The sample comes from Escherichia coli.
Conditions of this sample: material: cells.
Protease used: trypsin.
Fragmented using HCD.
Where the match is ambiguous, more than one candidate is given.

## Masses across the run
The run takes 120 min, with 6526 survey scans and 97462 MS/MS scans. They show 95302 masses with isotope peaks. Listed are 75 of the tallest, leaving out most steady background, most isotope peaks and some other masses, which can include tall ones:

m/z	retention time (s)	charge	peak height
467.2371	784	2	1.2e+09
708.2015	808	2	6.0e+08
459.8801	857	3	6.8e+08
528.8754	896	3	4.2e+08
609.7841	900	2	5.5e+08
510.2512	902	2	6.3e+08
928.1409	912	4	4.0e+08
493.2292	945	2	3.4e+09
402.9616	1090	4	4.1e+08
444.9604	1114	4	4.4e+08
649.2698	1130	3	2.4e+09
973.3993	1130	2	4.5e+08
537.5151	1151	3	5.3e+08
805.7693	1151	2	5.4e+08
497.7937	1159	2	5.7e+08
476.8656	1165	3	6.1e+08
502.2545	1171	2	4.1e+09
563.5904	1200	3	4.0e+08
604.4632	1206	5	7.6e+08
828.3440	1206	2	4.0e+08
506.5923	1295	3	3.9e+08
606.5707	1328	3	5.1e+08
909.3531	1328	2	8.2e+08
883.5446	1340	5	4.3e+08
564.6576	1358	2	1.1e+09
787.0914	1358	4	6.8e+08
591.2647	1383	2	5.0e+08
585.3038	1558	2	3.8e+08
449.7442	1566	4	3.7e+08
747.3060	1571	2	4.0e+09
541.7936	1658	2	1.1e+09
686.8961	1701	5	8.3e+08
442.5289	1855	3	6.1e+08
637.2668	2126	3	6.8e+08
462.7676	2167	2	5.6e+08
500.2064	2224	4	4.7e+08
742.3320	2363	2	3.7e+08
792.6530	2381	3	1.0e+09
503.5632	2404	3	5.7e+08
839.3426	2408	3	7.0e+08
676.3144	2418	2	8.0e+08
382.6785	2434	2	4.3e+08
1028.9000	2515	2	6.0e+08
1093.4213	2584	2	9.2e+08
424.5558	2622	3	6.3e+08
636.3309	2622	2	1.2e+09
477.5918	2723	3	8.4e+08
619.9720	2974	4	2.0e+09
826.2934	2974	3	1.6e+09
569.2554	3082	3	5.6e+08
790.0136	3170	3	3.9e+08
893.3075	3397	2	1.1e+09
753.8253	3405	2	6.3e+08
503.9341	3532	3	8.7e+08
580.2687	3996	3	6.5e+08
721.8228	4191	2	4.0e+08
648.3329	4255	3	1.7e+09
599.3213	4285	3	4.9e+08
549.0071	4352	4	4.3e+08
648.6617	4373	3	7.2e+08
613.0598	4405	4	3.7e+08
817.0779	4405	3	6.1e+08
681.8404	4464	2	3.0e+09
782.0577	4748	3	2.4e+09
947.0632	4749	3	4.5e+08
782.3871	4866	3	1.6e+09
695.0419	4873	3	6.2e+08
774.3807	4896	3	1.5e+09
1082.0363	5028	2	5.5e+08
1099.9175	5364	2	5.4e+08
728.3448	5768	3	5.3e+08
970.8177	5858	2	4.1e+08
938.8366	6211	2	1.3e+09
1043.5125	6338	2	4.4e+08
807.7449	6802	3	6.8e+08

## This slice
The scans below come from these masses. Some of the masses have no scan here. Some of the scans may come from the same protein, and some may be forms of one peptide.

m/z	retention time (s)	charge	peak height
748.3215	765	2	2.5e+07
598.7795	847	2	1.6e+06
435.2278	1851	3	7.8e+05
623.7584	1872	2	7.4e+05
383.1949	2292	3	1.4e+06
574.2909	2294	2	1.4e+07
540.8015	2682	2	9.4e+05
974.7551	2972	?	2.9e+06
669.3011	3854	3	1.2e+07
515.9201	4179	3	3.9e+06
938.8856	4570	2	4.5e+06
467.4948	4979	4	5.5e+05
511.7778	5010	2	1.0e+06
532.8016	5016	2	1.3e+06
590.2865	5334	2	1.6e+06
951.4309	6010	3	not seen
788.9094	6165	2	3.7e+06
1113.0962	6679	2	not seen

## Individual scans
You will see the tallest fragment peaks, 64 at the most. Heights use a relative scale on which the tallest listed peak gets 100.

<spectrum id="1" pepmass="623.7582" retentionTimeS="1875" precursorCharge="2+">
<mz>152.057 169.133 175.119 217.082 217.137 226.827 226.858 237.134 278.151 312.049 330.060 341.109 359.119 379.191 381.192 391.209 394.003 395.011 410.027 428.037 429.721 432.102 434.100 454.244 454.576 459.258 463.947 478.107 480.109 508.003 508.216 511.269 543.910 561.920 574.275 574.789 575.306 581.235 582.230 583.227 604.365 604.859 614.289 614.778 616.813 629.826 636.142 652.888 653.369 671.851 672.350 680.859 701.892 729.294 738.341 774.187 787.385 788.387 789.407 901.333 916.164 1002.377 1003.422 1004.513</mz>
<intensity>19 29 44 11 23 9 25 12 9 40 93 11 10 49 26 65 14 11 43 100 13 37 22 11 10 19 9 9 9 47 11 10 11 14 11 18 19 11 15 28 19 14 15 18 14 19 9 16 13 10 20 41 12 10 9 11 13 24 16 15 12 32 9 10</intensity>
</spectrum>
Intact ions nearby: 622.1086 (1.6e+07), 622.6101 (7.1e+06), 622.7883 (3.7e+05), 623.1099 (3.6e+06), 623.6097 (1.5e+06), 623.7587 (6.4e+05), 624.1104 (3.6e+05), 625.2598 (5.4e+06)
Identified fragments: 729.294 y6+; 901.333 y8+ +GD; 1002.377 y9+ +T; 217.137 a2+
Rank 1: LMTGDSYDC[Carbamidomethyl]GK (55%); else another sequence or form (45%)
From: UTP--glucose-1-phosphate uridylyltransferase (galF, P0AAB7), if the peptide is right

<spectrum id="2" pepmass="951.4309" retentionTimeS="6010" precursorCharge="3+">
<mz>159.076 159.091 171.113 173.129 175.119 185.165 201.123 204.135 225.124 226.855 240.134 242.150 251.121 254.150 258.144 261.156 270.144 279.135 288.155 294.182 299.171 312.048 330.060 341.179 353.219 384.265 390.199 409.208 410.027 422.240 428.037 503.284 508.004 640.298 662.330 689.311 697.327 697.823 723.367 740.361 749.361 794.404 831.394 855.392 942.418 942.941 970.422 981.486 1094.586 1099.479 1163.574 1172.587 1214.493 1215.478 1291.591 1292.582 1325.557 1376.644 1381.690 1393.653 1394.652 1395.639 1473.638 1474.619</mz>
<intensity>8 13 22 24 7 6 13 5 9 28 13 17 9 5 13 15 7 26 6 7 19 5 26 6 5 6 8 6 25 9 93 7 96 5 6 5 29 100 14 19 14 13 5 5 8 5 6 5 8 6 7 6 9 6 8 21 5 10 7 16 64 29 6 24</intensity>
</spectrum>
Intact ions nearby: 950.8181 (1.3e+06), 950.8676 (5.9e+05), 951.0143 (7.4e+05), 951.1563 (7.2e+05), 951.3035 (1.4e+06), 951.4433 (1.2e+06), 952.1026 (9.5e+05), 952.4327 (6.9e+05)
Identified fragments: 294.182 y2+ +FK; 409.208 y3+ +D; 740.361 y6+ +PYA; 855.392 y7+ +D; 970.422 y8+ +D; 1099.479 y9+ +E; 1214.493 y10+ +D; 981.486 b10+; 1094.586 b11+ +L; 1381.690 b14+ +SAE; 159.076 a2+
Rank 1: DASSIVLHSALSAEEQDEDDPYADFK (90%)
From: Uncharacterized protein YaiL (yaiL, P51024)

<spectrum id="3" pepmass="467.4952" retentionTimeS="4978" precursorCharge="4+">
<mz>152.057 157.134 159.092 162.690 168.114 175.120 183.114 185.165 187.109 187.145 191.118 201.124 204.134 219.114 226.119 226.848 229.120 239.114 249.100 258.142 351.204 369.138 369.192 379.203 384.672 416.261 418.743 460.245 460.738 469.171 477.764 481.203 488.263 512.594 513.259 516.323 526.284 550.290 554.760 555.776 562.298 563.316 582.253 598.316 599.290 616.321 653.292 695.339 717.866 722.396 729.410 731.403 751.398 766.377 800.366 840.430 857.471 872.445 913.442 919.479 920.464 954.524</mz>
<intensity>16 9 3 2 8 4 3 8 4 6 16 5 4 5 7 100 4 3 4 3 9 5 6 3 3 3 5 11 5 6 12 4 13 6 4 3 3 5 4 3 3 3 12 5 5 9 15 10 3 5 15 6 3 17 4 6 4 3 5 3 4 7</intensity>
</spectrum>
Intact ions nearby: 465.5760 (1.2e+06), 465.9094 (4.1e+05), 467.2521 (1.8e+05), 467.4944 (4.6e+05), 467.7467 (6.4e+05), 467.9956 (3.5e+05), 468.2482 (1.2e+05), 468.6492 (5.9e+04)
Identified fragments: 204.134 y2+ +GK; 351.204 y3+ +F; 488.263 y4+ +H; 616.321 y5+ +Q; 729.410 y6+ +L; 857.471 y7+ +Q; 954.524 y8+ +P; 477.764 y8++; 717.866 y12++; 512.594 y13+++ +T; 550.290 y14+++ +L; 219.114 b2+ +FA; 800.366 b7+; 913.442 b8+ +L; 187.109 y2-NH3+; 599.290 y5-NH3+; 840.430 y7-NH3+; 191.118 a2+; 469.171 internal-THDD; 481.203 internal-HDDL; 526.284 internal-LQHF; 751.398 internal-PQLQHF
Rank 1: FALTHDDLPQLQHFGK (99%)
From: Pyridoxal phosphate phosphatase YbhA (ybhA, P21829)

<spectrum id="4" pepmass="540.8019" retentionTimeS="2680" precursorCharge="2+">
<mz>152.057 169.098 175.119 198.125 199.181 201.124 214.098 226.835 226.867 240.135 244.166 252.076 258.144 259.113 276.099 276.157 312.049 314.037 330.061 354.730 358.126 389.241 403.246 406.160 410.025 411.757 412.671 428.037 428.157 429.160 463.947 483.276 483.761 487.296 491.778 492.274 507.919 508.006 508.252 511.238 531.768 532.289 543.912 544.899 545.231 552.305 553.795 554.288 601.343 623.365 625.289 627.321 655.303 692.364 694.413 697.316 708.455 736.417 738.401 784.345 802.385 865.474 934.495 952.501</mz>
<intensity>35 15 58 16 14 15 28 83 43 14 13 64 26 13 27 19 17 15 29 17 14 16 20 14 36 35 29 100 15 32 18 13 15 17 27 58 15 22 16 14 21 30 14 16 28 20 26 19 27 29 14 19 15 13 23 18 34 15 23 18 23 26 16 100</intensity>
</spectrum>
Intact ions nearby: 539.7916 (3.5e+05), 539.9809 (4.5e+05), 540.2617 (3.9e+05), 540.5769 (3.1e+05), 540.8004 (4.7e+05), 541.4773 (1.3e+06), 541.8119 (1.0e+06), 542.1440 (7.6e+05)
Identified fragments: 276.157 y2+ +EK; 389.241 y3+ +L; 552.305 y4+ +Y; 865.474 y7+ +ELA; 952.501 y8+ +S; 692.364 b6+; 934.495 b8+ +LE; 258.144 y2-H2O+; 198.125 b2-H2O+; 532.289 precursor-NH3++
Rank 1: KSELAYLEK (99%)

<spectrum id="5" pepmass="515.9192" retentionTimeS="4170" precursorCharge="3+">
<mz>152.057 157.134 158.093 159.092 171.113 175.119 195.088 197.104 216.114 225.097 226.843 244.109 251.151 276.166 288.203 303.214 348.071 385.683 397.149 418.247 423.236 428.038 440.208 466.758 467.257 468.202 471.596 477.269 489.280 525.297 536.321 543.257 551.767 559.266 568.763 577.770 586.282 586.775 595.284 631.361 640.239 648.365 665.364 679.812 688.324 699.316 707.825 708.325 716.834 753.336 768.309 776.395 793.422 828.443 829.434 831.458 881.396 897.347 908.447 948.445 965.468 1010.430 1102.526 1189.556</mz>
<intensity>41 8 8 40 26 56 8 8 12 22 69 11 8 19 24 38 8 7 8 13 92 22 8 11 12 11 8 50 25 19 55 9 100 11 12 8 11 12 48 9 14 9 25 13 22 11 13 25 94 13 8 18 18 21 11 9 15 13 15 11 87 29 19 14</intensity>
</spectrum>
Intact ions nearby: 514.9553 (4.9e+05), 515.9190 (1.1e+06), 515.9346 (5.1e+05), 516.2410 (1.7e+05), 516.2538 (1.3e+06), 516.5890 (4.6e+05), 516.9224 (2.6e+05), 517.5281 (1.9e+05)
Identified fragments: 175.119 y1+ +R; 276.166 y2+ +T; 423.236 y3+ +F; 536.321 y4+ +I; 665.364 y5+ +E; 793.422 y6+ +Q; 908.447 y7+ +D; 965.468 y8+ +G; 1102.526 y9+ +H; 551.767 y9++; 1189.556 y10+ +S; 595.284 y10++; 688.324 y11++ +W; 716.834 y12++ +G; 171.113 b2+ +LG; 753.336 b7+; 881.396 b8+ +Q; 1010.430 b9+ +E; 158.093 y1-NH3+; 776.395 y6-NH3+; 948.445 y8-NH3+; 543.257 y9-NH3++; 586.282 y10-H2O++; 586.775 y10-NH3++; 679.812 y11-NH3++; 707.825 y12-H2O++; 708.325 y12-NH3++; 195.088 internal-HG; 197.104 internal-SH-CO; 216.114 internal-GW-CO; 225.097 internal-SH; 244.109 internal-GW; 397.149 internal-SHGD; 468.202 internal-GWSH; 159.092 Imm-W
Rank 1: LGWSHGDQEIFTR (99%)
From: Glutamate--tRNA ligase (gltX, Q8XBN2)

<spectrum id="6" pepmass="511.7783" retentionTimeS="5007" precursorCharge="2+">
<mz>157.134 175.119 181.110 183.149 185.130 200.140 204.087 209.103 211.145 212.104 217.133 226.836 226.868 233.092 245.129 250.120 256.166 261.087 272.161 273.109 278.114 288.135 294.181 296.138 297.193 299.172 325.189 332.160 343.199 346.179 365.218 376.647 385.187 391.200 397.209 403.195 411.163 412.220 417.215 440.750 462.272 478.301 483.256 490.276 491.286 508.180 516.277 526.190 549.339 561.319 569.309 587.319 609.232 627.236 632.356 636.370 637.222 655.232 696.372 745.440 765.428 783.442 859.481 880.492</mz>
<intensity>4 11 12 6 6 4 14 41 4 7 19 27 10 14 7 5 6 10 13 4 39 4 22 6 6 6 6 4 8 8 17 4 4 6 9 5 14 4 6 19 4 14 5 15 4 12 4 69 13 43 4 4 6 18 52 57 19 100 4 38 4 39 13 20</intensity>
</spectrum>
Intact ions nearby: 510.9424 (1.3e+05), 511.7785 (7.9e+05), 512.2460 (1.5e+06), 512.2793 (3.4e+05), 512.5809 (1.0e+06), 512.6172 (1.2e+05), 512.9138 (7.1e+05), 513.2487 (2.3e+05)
Identified fragments: 175.119 y1+ +R; 561.319 y5+; 632.356 y6+ +A; 745.440 y7+ +L; 859.481 y8+ +N; 278.114 b2+ +YN; 391.200 b3+ +L; 261.087 b2-NH3+; 250.120 a2+; 256.166 internal-LAA; 299.172 internal-NLA
Rank 1: YNLAAMIAR (99%)
From: UTP--glucose-1-phosphate uridylyltransferase (galF, P0AAB7)

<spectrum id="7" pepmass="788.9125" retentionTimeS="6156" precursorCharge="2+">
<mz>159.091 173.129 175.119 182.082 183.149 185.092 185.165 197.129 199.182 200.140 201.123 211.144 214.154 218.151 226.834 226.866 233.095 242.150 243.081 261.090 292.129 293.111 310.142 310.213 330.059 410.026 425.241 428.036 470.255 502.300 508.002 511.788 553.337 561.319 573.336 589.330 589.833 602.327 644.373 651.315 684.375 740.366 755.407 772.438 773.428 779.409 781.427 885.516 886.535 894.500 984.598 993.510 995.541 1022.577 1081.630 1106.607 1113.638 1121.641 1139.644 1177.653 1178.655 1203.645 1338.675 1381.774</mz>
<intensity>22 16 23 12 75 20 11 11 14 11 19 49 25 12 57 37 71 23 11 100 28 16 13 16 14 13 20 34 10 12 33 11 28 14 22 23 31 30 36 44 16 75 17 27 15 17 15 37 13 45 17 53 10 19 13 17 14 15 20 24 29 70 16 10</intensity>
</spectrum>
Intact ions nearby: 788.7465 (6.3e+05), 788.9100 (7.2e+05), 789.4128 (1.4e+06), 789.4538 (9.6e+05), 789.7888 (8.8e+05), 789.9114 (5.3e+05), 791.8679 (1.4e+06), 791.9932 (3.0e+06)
Identified fragments: 182.082 y1+ +Y; 310.142 y2+ +Q; 651.315 y5+ +PMI; 779.409 y6+ +K; 993.510 y8+ +VD; 1106.607 y9+ +I; 1203.645 y10+ +P; 602.327 y10++; 261.090 b2+ +EM; 292.129 y2-H2O+; 293.111 y2-NH3+; 243.081 b2-H2O+; 233.095 a2+; 310.213 internal-PIV; 425.241 internal-PIVD; 553.337 internal-PIVDK
Rank 1: EMLPIVDKPMIQY (99%)
From: UTP--glucose-1-phosphate uridylyltransferase (galF, P0AAB7)

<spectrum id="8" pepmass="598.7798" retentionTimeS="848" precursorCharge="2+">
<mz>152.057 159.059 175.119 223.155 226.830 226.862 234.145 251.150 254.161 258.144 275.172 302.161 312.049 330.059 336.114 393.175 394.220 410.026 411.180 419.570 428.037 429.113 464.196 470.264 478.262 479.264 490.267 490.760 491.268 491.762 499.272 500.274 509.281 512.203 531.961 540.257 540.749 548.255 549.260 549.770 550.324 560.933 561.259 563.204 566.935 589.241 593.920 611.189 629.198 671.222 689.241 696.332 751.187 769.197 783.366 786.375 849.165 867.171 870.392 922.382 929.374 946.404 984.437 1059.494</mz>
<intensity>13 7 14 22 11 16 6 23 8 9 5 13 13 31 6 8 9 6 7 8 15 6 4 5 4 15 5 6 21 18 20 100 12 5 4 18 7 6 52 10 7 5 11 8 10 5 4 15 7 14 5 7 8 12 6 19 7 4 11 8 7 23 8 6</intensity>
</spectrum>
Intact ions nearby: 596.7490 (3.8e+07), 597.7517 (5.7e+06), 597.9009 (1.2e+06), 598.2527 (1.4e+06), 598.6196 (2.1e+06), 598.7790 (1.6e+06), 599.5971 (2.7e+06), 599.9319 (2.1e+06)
Identified fragments: 275.172 y2+ +QK; 786.375 y7+; 946.404 y8+ +C[Carbamidomethyl]; 1059.494 y9+ +L; 251.150 b2+ +HL; 411.180 b3+ +C[Carbamidomethyl]; 922.382 b8+; 258.144 y2-NH3+; 929.374 y8-NH3+; 561.259 b5-H2O+; 223.155 a2+
Rank 1: HLC[Carbamidomethyl]PANNDQK (60%); else another sequence or form (40%)

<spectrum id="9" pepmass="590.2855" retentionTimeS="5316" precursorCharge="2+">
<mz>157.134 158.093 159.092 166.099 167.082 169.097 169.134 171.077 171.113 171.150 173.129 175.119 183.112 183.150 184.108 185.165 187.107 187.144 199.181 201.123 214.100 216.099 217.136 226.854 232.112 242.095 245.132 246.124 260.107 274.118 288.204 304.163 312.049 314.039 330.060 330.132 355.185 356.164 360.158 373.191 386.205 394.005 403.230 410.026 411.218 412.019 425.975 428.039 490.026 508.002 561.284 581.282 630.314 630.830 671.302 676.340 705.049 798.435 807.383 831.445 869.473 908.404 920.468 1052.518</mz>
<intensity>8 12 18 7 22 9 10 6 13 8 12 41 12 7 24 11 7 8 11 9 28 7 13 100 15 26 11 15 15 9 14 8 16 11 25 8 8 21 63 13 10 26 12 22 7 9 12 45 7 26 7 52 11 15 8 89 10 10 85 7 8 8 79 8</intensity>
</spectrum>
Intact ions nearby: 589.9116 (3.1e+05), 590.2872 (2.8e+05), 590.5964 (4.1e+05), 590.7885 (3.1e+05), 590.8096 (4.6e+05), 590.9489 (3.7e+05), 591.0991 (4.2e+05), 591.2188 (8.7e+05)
Identified fragments: 175.119 y1+ +R; 304.163 y2+ +E; 403.230 y3+ +V; 676.340 y5+ +SW; 807.383 y6+ +M; 920.468 y7+ +L; 260.107 b2+ +QM; 373.191 b3+ +L; 158.093 y1-NH3+; 386.205 y3-NH3+; 242.095 b2-H2O+; 355.185 b3-H2O+; 356.164 b3-NH3+; 232.112 a2+; 581.282 precursor-H2O++; 217.136 internal-ML-CO; 245.132 internal-ML; 246.124 internal-SW-CO; 274.118 internal-SW; 159.092 Imm-W
Rank 1: QMLMSWVER (99%)
From: Methylglyoxal synthase (mgsA, P0A732)

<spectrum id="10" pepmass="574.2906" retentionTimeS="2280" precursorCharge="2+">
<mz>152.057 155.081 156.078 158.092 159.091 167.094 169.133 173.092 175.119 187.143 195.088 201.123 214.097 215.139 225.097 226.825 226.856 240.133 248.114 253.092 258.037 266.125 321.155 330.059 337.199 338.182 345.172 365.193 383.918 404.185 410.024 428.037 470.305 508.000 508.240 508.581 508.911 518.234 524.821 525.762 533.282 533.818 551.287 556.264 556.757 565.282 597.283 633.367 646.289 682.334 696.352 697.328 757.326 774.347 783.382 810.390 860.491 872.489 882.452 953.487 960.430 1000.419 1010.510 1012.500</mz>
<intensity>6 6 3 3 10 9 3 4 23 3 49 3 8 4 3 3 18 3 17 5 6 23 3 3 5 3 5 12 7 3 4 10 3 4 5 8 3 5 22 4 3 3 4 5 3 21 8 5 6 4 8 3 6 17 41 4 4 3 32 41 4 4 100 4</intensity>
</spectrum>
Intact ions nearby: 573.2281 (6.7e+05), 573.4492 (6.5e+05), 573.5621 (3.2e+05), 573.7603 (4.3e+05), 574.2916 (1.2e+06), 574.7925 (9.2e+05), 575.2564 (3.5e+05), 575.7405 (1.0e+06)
Identified fragments: 175.119 y1+ +R; 338.182 y2+ +Y; 597.283 y4+ +MQ; 696.352 y5+ +V; 783.382 y6+ +S; 882.452 y7+ +V; 953.487 y8+ +A; 1010.510 y9+ +G; 195.088 b2+ +HG; 266.125 b3+ +A; 365.193 b4+ +V; 682.334 b7+ +SVM; 810.390 b8+ +Q; 158.092 y1-NH3+; 321.155 y2-NH3+; 248.114 b3-H2O+; 533.282 b6-H2O+; 167.094 a2+; 337.199 a4+; 565.282 precursor-H2O++
Rank 1: HGAVSVMQYR (99%)
From: Glutamate--tRNA ligase (gltX, Q8XBN2)

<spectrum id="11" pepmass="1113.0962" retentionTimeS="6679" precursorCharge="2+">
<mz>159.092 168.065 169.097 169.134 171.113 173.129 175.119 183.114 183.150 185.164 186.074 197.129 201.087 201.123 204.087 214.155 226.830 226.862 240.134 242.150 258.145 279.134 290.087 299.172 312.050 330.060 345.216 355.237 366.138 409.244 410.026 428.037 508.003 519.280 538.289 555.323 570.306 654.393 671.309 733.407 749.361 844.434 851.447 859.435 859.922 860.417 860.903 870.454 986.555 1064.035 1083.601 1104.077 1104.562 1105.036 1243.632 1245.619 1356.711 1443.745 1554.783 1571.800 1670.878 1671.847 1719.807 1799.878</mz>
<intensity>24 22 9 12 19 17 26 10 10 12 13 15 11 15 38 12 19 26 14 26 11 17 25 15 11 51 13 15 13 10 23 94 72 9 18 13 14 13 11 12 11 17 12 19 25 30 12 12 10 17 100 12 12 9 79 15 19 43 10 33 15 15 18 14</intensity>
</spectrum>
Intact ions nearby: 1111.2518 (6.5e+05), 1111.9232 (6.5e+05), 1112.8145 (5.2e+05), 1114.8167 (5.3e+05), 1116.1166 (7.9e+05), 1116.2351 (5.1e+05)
Identified fragments: 175.119 y1+ +R; 519.280 y4+ +MNV; 733.407 y6+ +TI; 986.555 y9+ +PGV; 1083.601 y10+ +P; 1243.632 y11+ +C[Carbamidomethyl]; 1356.711 y12+ +I; 1443.745 y13+ +S; 1571.800 y14+ +Q; 1670.878 y15+ +V; 1799.878 y16+ +E; 242.150 b2+ +QL; 355.237 b3+ +L; 555.323 b5+ +AE; 654.393 b6+ +V; 1554.783 y14-NH3+; 409.244 b4-NH3+; 538.289 b5-NH3+; 851.447 b8-H2O+; 214.155 a2+; 1104.077 precursor-H2O++; 1104.562 precursor-NH3++; 240.134 internal-GVT-H2O; 258.145 internal-GVT
Rank 1: QLLAEVQSIC[Carbamidomethyl]PPGVTIMNVR (99%)
From: UTP--glucose-1-phosphate uridylyltransferase (galF, P0AAB7)

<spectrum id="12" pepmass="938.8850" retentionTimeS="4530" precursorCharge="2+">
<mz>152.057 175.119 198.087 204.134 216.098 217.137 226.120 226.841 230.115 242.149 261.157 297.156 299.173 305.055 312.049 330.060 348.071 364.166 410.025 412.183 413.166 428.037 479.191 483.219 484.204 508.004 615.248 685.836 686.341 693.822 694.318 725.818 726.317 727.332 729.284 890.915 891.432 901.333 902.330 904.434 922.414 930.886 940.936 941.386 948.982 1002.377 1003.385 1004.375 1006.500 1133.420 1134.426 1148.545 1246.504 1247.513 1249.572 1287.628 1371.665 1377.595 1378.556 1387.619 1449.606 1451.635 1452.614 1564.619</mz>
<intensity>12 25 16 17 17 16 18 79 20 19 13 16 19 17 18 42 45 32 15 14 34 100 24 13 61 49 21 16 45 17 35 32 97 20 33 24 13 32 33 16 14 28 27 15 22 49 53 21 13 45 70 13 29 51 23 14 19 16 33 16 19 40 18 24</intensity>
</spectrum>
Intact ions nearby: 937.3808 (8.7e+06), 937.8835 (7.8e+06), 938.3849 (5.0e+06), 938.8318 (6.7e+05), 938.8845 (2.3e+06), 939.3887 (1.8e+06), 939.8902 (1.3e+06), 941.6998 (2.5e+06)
Identified fragments: 204.134 y2+ +GK; 364.166 y3+ +C[Carbamidomethyl]; 479.191 y4+ +D; 729.284 y6+ +SY; 901.333 y8+ +GD; 1002.377 y9+ +T; 1133.420 y10+ +M; 1246.504 y11+ +L; 413.166 b4+; 484.204 b5+ +A; 615.248 y11-NH3++; 726.317 b7-H2O+; 902.330 y8+ iso1; 1003.385 y9+ iso1
Rank 1: [Gln->pyro-Glu]-QSVDAM[Oxidation]LMTGDSYDC[Carbamidomethyl]GK (90%)
From: UTP--glucose-1-phosphate uridylyltransferase (galF, P0AAB7)

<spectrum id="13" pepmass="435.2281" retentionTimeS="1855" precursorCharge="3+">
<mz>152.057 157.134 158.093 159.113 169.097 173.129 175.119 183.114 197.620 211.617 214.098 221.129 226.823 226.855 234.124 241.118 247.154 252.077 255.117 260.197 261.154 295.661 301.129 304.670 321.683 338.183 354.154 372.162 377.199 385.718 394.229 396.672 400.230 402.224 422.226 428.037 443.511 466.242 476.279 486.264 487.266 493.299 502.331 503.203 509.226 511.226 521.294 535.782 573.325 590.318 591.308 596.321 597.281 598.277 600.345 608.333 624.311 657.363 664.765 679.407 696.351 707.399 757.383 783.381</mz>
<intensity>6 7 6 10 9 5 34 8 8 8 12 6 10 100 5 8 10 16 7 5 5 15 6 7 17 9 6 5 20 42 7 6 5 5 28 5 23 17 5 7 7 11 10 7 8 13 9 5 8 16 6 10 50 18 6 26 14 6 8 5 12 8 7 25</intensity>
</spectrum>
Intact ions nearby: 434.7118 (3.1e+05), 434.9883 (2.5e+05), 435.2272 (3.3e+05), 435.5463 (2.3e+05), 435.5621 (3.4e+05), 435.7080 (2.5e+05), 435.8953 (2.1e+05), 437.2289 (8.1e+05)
Relative to scan 10, the neutral mass is about 156.10 Da heavier. The peaks in common include that scan's y1+, y2+, y4+, y5+ and y6+. Shifted by that mass: scan 10's b3+ to 422.226 (b4+ here), b4+ to 521.294 (b5+ here).
Identified fragments: 175.119 y1+ +R; 338.183 y2+ +Y; 466.242 y3+ +Q; 597.281 y4+ +M; 696.351 y5+ +V; 783.381 y6+ +S; 422.226 b4+; 211.617 b4++; 521.294 b5+ +V; 261.154 b5++; 608.333 b6+ +S; 304.670 b6++; 707.399 b7+ +V; 158.093 y1-NH3+; 590.318 b6-H2O+; 591.308 b6-NH3+; 295.661 b6-H2O++; 394.229 a4+; 493.299 a5+
Rank 1: RHGAVSVMQYR (99%)
From: Glutamate--tRNA ligase (gltX, Q8XBN2)

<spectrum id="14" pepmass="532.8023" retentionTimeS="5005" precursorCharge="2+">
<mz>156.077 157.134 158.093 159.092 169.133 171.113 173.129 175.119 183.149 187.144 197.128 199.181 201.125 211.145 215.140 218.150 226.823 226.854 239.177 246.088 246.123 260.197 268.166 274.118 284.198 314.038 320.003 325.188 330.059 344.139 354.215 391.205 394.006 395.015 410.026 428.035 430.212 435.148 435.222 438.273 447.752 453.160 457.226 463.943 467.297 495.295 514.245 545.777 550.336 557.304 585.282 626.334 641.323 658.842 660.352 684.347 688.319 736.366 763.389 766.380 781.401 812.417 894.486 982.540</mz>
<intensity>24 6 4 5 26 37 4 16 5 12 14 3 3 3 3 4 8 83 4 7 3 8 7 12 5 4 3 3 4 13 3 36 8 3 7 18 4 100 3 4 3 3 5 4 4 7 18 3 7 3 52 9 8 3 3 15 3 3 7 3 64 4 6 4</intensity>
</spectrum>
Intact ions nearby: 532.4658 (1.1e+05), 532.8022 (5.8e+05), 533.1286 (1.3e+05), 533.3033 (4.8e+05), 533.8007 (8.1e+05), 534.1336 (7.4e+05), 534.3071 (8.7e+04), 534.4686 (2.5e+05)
Identified fragments: 156.077 y1+ +H; 344.139 y3+ +GM; 457.226 y4+ +L; 514.245 y5+ +G; 585.282 y6+ +A; 684.347 y7+ +V; 781.401 y8+ +P; 391.205 y8++; 894.486 y9+ +I; 447.752 y9++; 171.113 b2+ +AV; 284.198 b3+ +I; 268.166 internal-PVA; 325.188 internal-PVAG; 438.273 internal-PVAGL; 495.295 internal-PVAGLG
Rank 1: AVIPVAGLGMH (99%)
From: UTP--glucose-1-phosphate uridylyltransferase (galF, P0AAB7)

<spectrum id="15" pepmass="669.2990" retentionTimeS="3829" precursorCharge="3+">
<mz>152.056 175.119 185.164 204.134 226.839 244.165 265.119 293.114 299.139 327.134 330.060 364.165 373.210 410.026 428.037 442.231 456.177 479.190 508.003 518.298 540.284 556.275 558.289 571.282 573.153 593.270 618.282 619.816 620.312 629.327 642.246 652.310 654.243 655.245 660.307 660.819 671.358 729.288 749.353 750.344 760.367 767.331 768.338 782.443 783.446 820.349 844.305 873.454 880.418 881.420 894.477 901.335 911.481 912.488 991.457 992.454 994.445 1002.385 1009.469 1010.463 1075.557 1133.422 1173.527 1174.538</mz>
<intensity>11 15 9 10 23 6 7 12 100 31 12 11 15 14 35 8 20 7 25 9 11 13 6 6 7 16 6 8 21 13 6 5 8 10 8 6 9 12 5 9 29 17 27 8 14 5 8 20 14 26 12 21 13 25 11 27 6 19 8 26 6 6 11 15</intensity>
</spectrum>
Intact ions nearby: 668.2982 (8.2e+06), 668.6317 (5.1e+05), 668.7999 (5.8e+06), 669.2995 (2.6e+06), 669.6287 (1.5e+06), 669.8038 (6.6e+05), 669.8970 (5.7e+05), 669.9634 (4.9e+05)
Relative to scan 12, the neutral mass is about 129.12 Da heavier. Shared peaks include that scan's y2+, y3+, y4+, y6+, y8+, y9+ and y10+.
Identified fragments: 204.134 y2+ +GK; 364.165 y3+ +C[Carbamidomethyl]; 479.190 y4+ +D; 729.288 y6+ +SY; 901.335 y8+ +GD; 1002.385 y9+ +T; 1133.422 y10+ +M; 558.289 b5+; 629.327 b6+ +A; 760.367 b7+ +M; 873.454 b8+ +L
Rank 1: KQSVDAMLMTGDSYDC[Carbamidomethyl]GK (90%)
From: UTP--glucose-1-phosphate uridylyltransferase (galF, P0AAB7)

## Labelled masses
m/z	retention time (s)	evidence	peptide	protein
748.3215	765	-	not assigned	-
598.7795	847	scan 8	HLC[Carbamidomethyl]PANNDQK (uncertain)	-
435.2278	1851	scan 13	RHGAVSVMQYR	gltX
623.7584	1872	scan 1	LMTGDSYDC[Carbamidomethyl]GK (uncertain)	galF, if the peptide is right
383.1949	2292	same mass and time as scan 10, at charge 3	HGAVSVMQYR	gltX
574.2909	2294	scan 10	HGAVSVMQYR	gltX
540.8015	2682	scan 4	KSELAYLEK	-
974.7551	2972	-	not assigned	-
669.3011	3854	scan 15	KQSVDAMLMTGDSYDC[Carbamidomethyl]GK	galF
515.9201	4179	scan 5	LGWSHGDQEIFTR	gltX
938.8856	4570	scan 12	[Gln->pyro-Glu]-QSVDAM[Oxidation]LMTGDSYDC[Carbamidomethyl]GK	galF
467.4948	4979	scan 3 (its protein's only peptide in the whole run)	FALTHDDLPQLQHFGK	ybhA (rests on one peptide)
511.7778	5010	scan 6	YNLAAMIAR	galF
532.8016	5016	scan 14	AVIPVAGLGMH	galF
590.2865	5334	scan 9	QMLMSWVER	mgsA
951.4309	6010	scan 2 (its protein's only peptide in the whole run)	DASSIVLHSALSAEEQDEDDPYADFK	yaiL (rests on one peptide)
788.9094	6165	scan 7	EMLPIVDKPMIQY	galF
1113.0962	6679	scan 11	QLLAEVQSIC[Carbamidomethyl]PPGVTIMNVR	galF

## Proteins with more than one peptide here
- Scans 5, 10 and 13: 3 peptides of Glutamate--tRNA ligase (gltX, Q8XBN2). These scans cover residues 241-251 and 267-279 of its 471 residues.
- Scans 6, 7, 11, 12, 14 and 15: 6 peptides of UTP--glucose-1-phosphate uridylyltransferase (galF, P0AAB7). These scans cover residues 6-16, 27-39, 84-103, 145-153 and 248-265 of its 297 residues. Scan 1 may belong here too.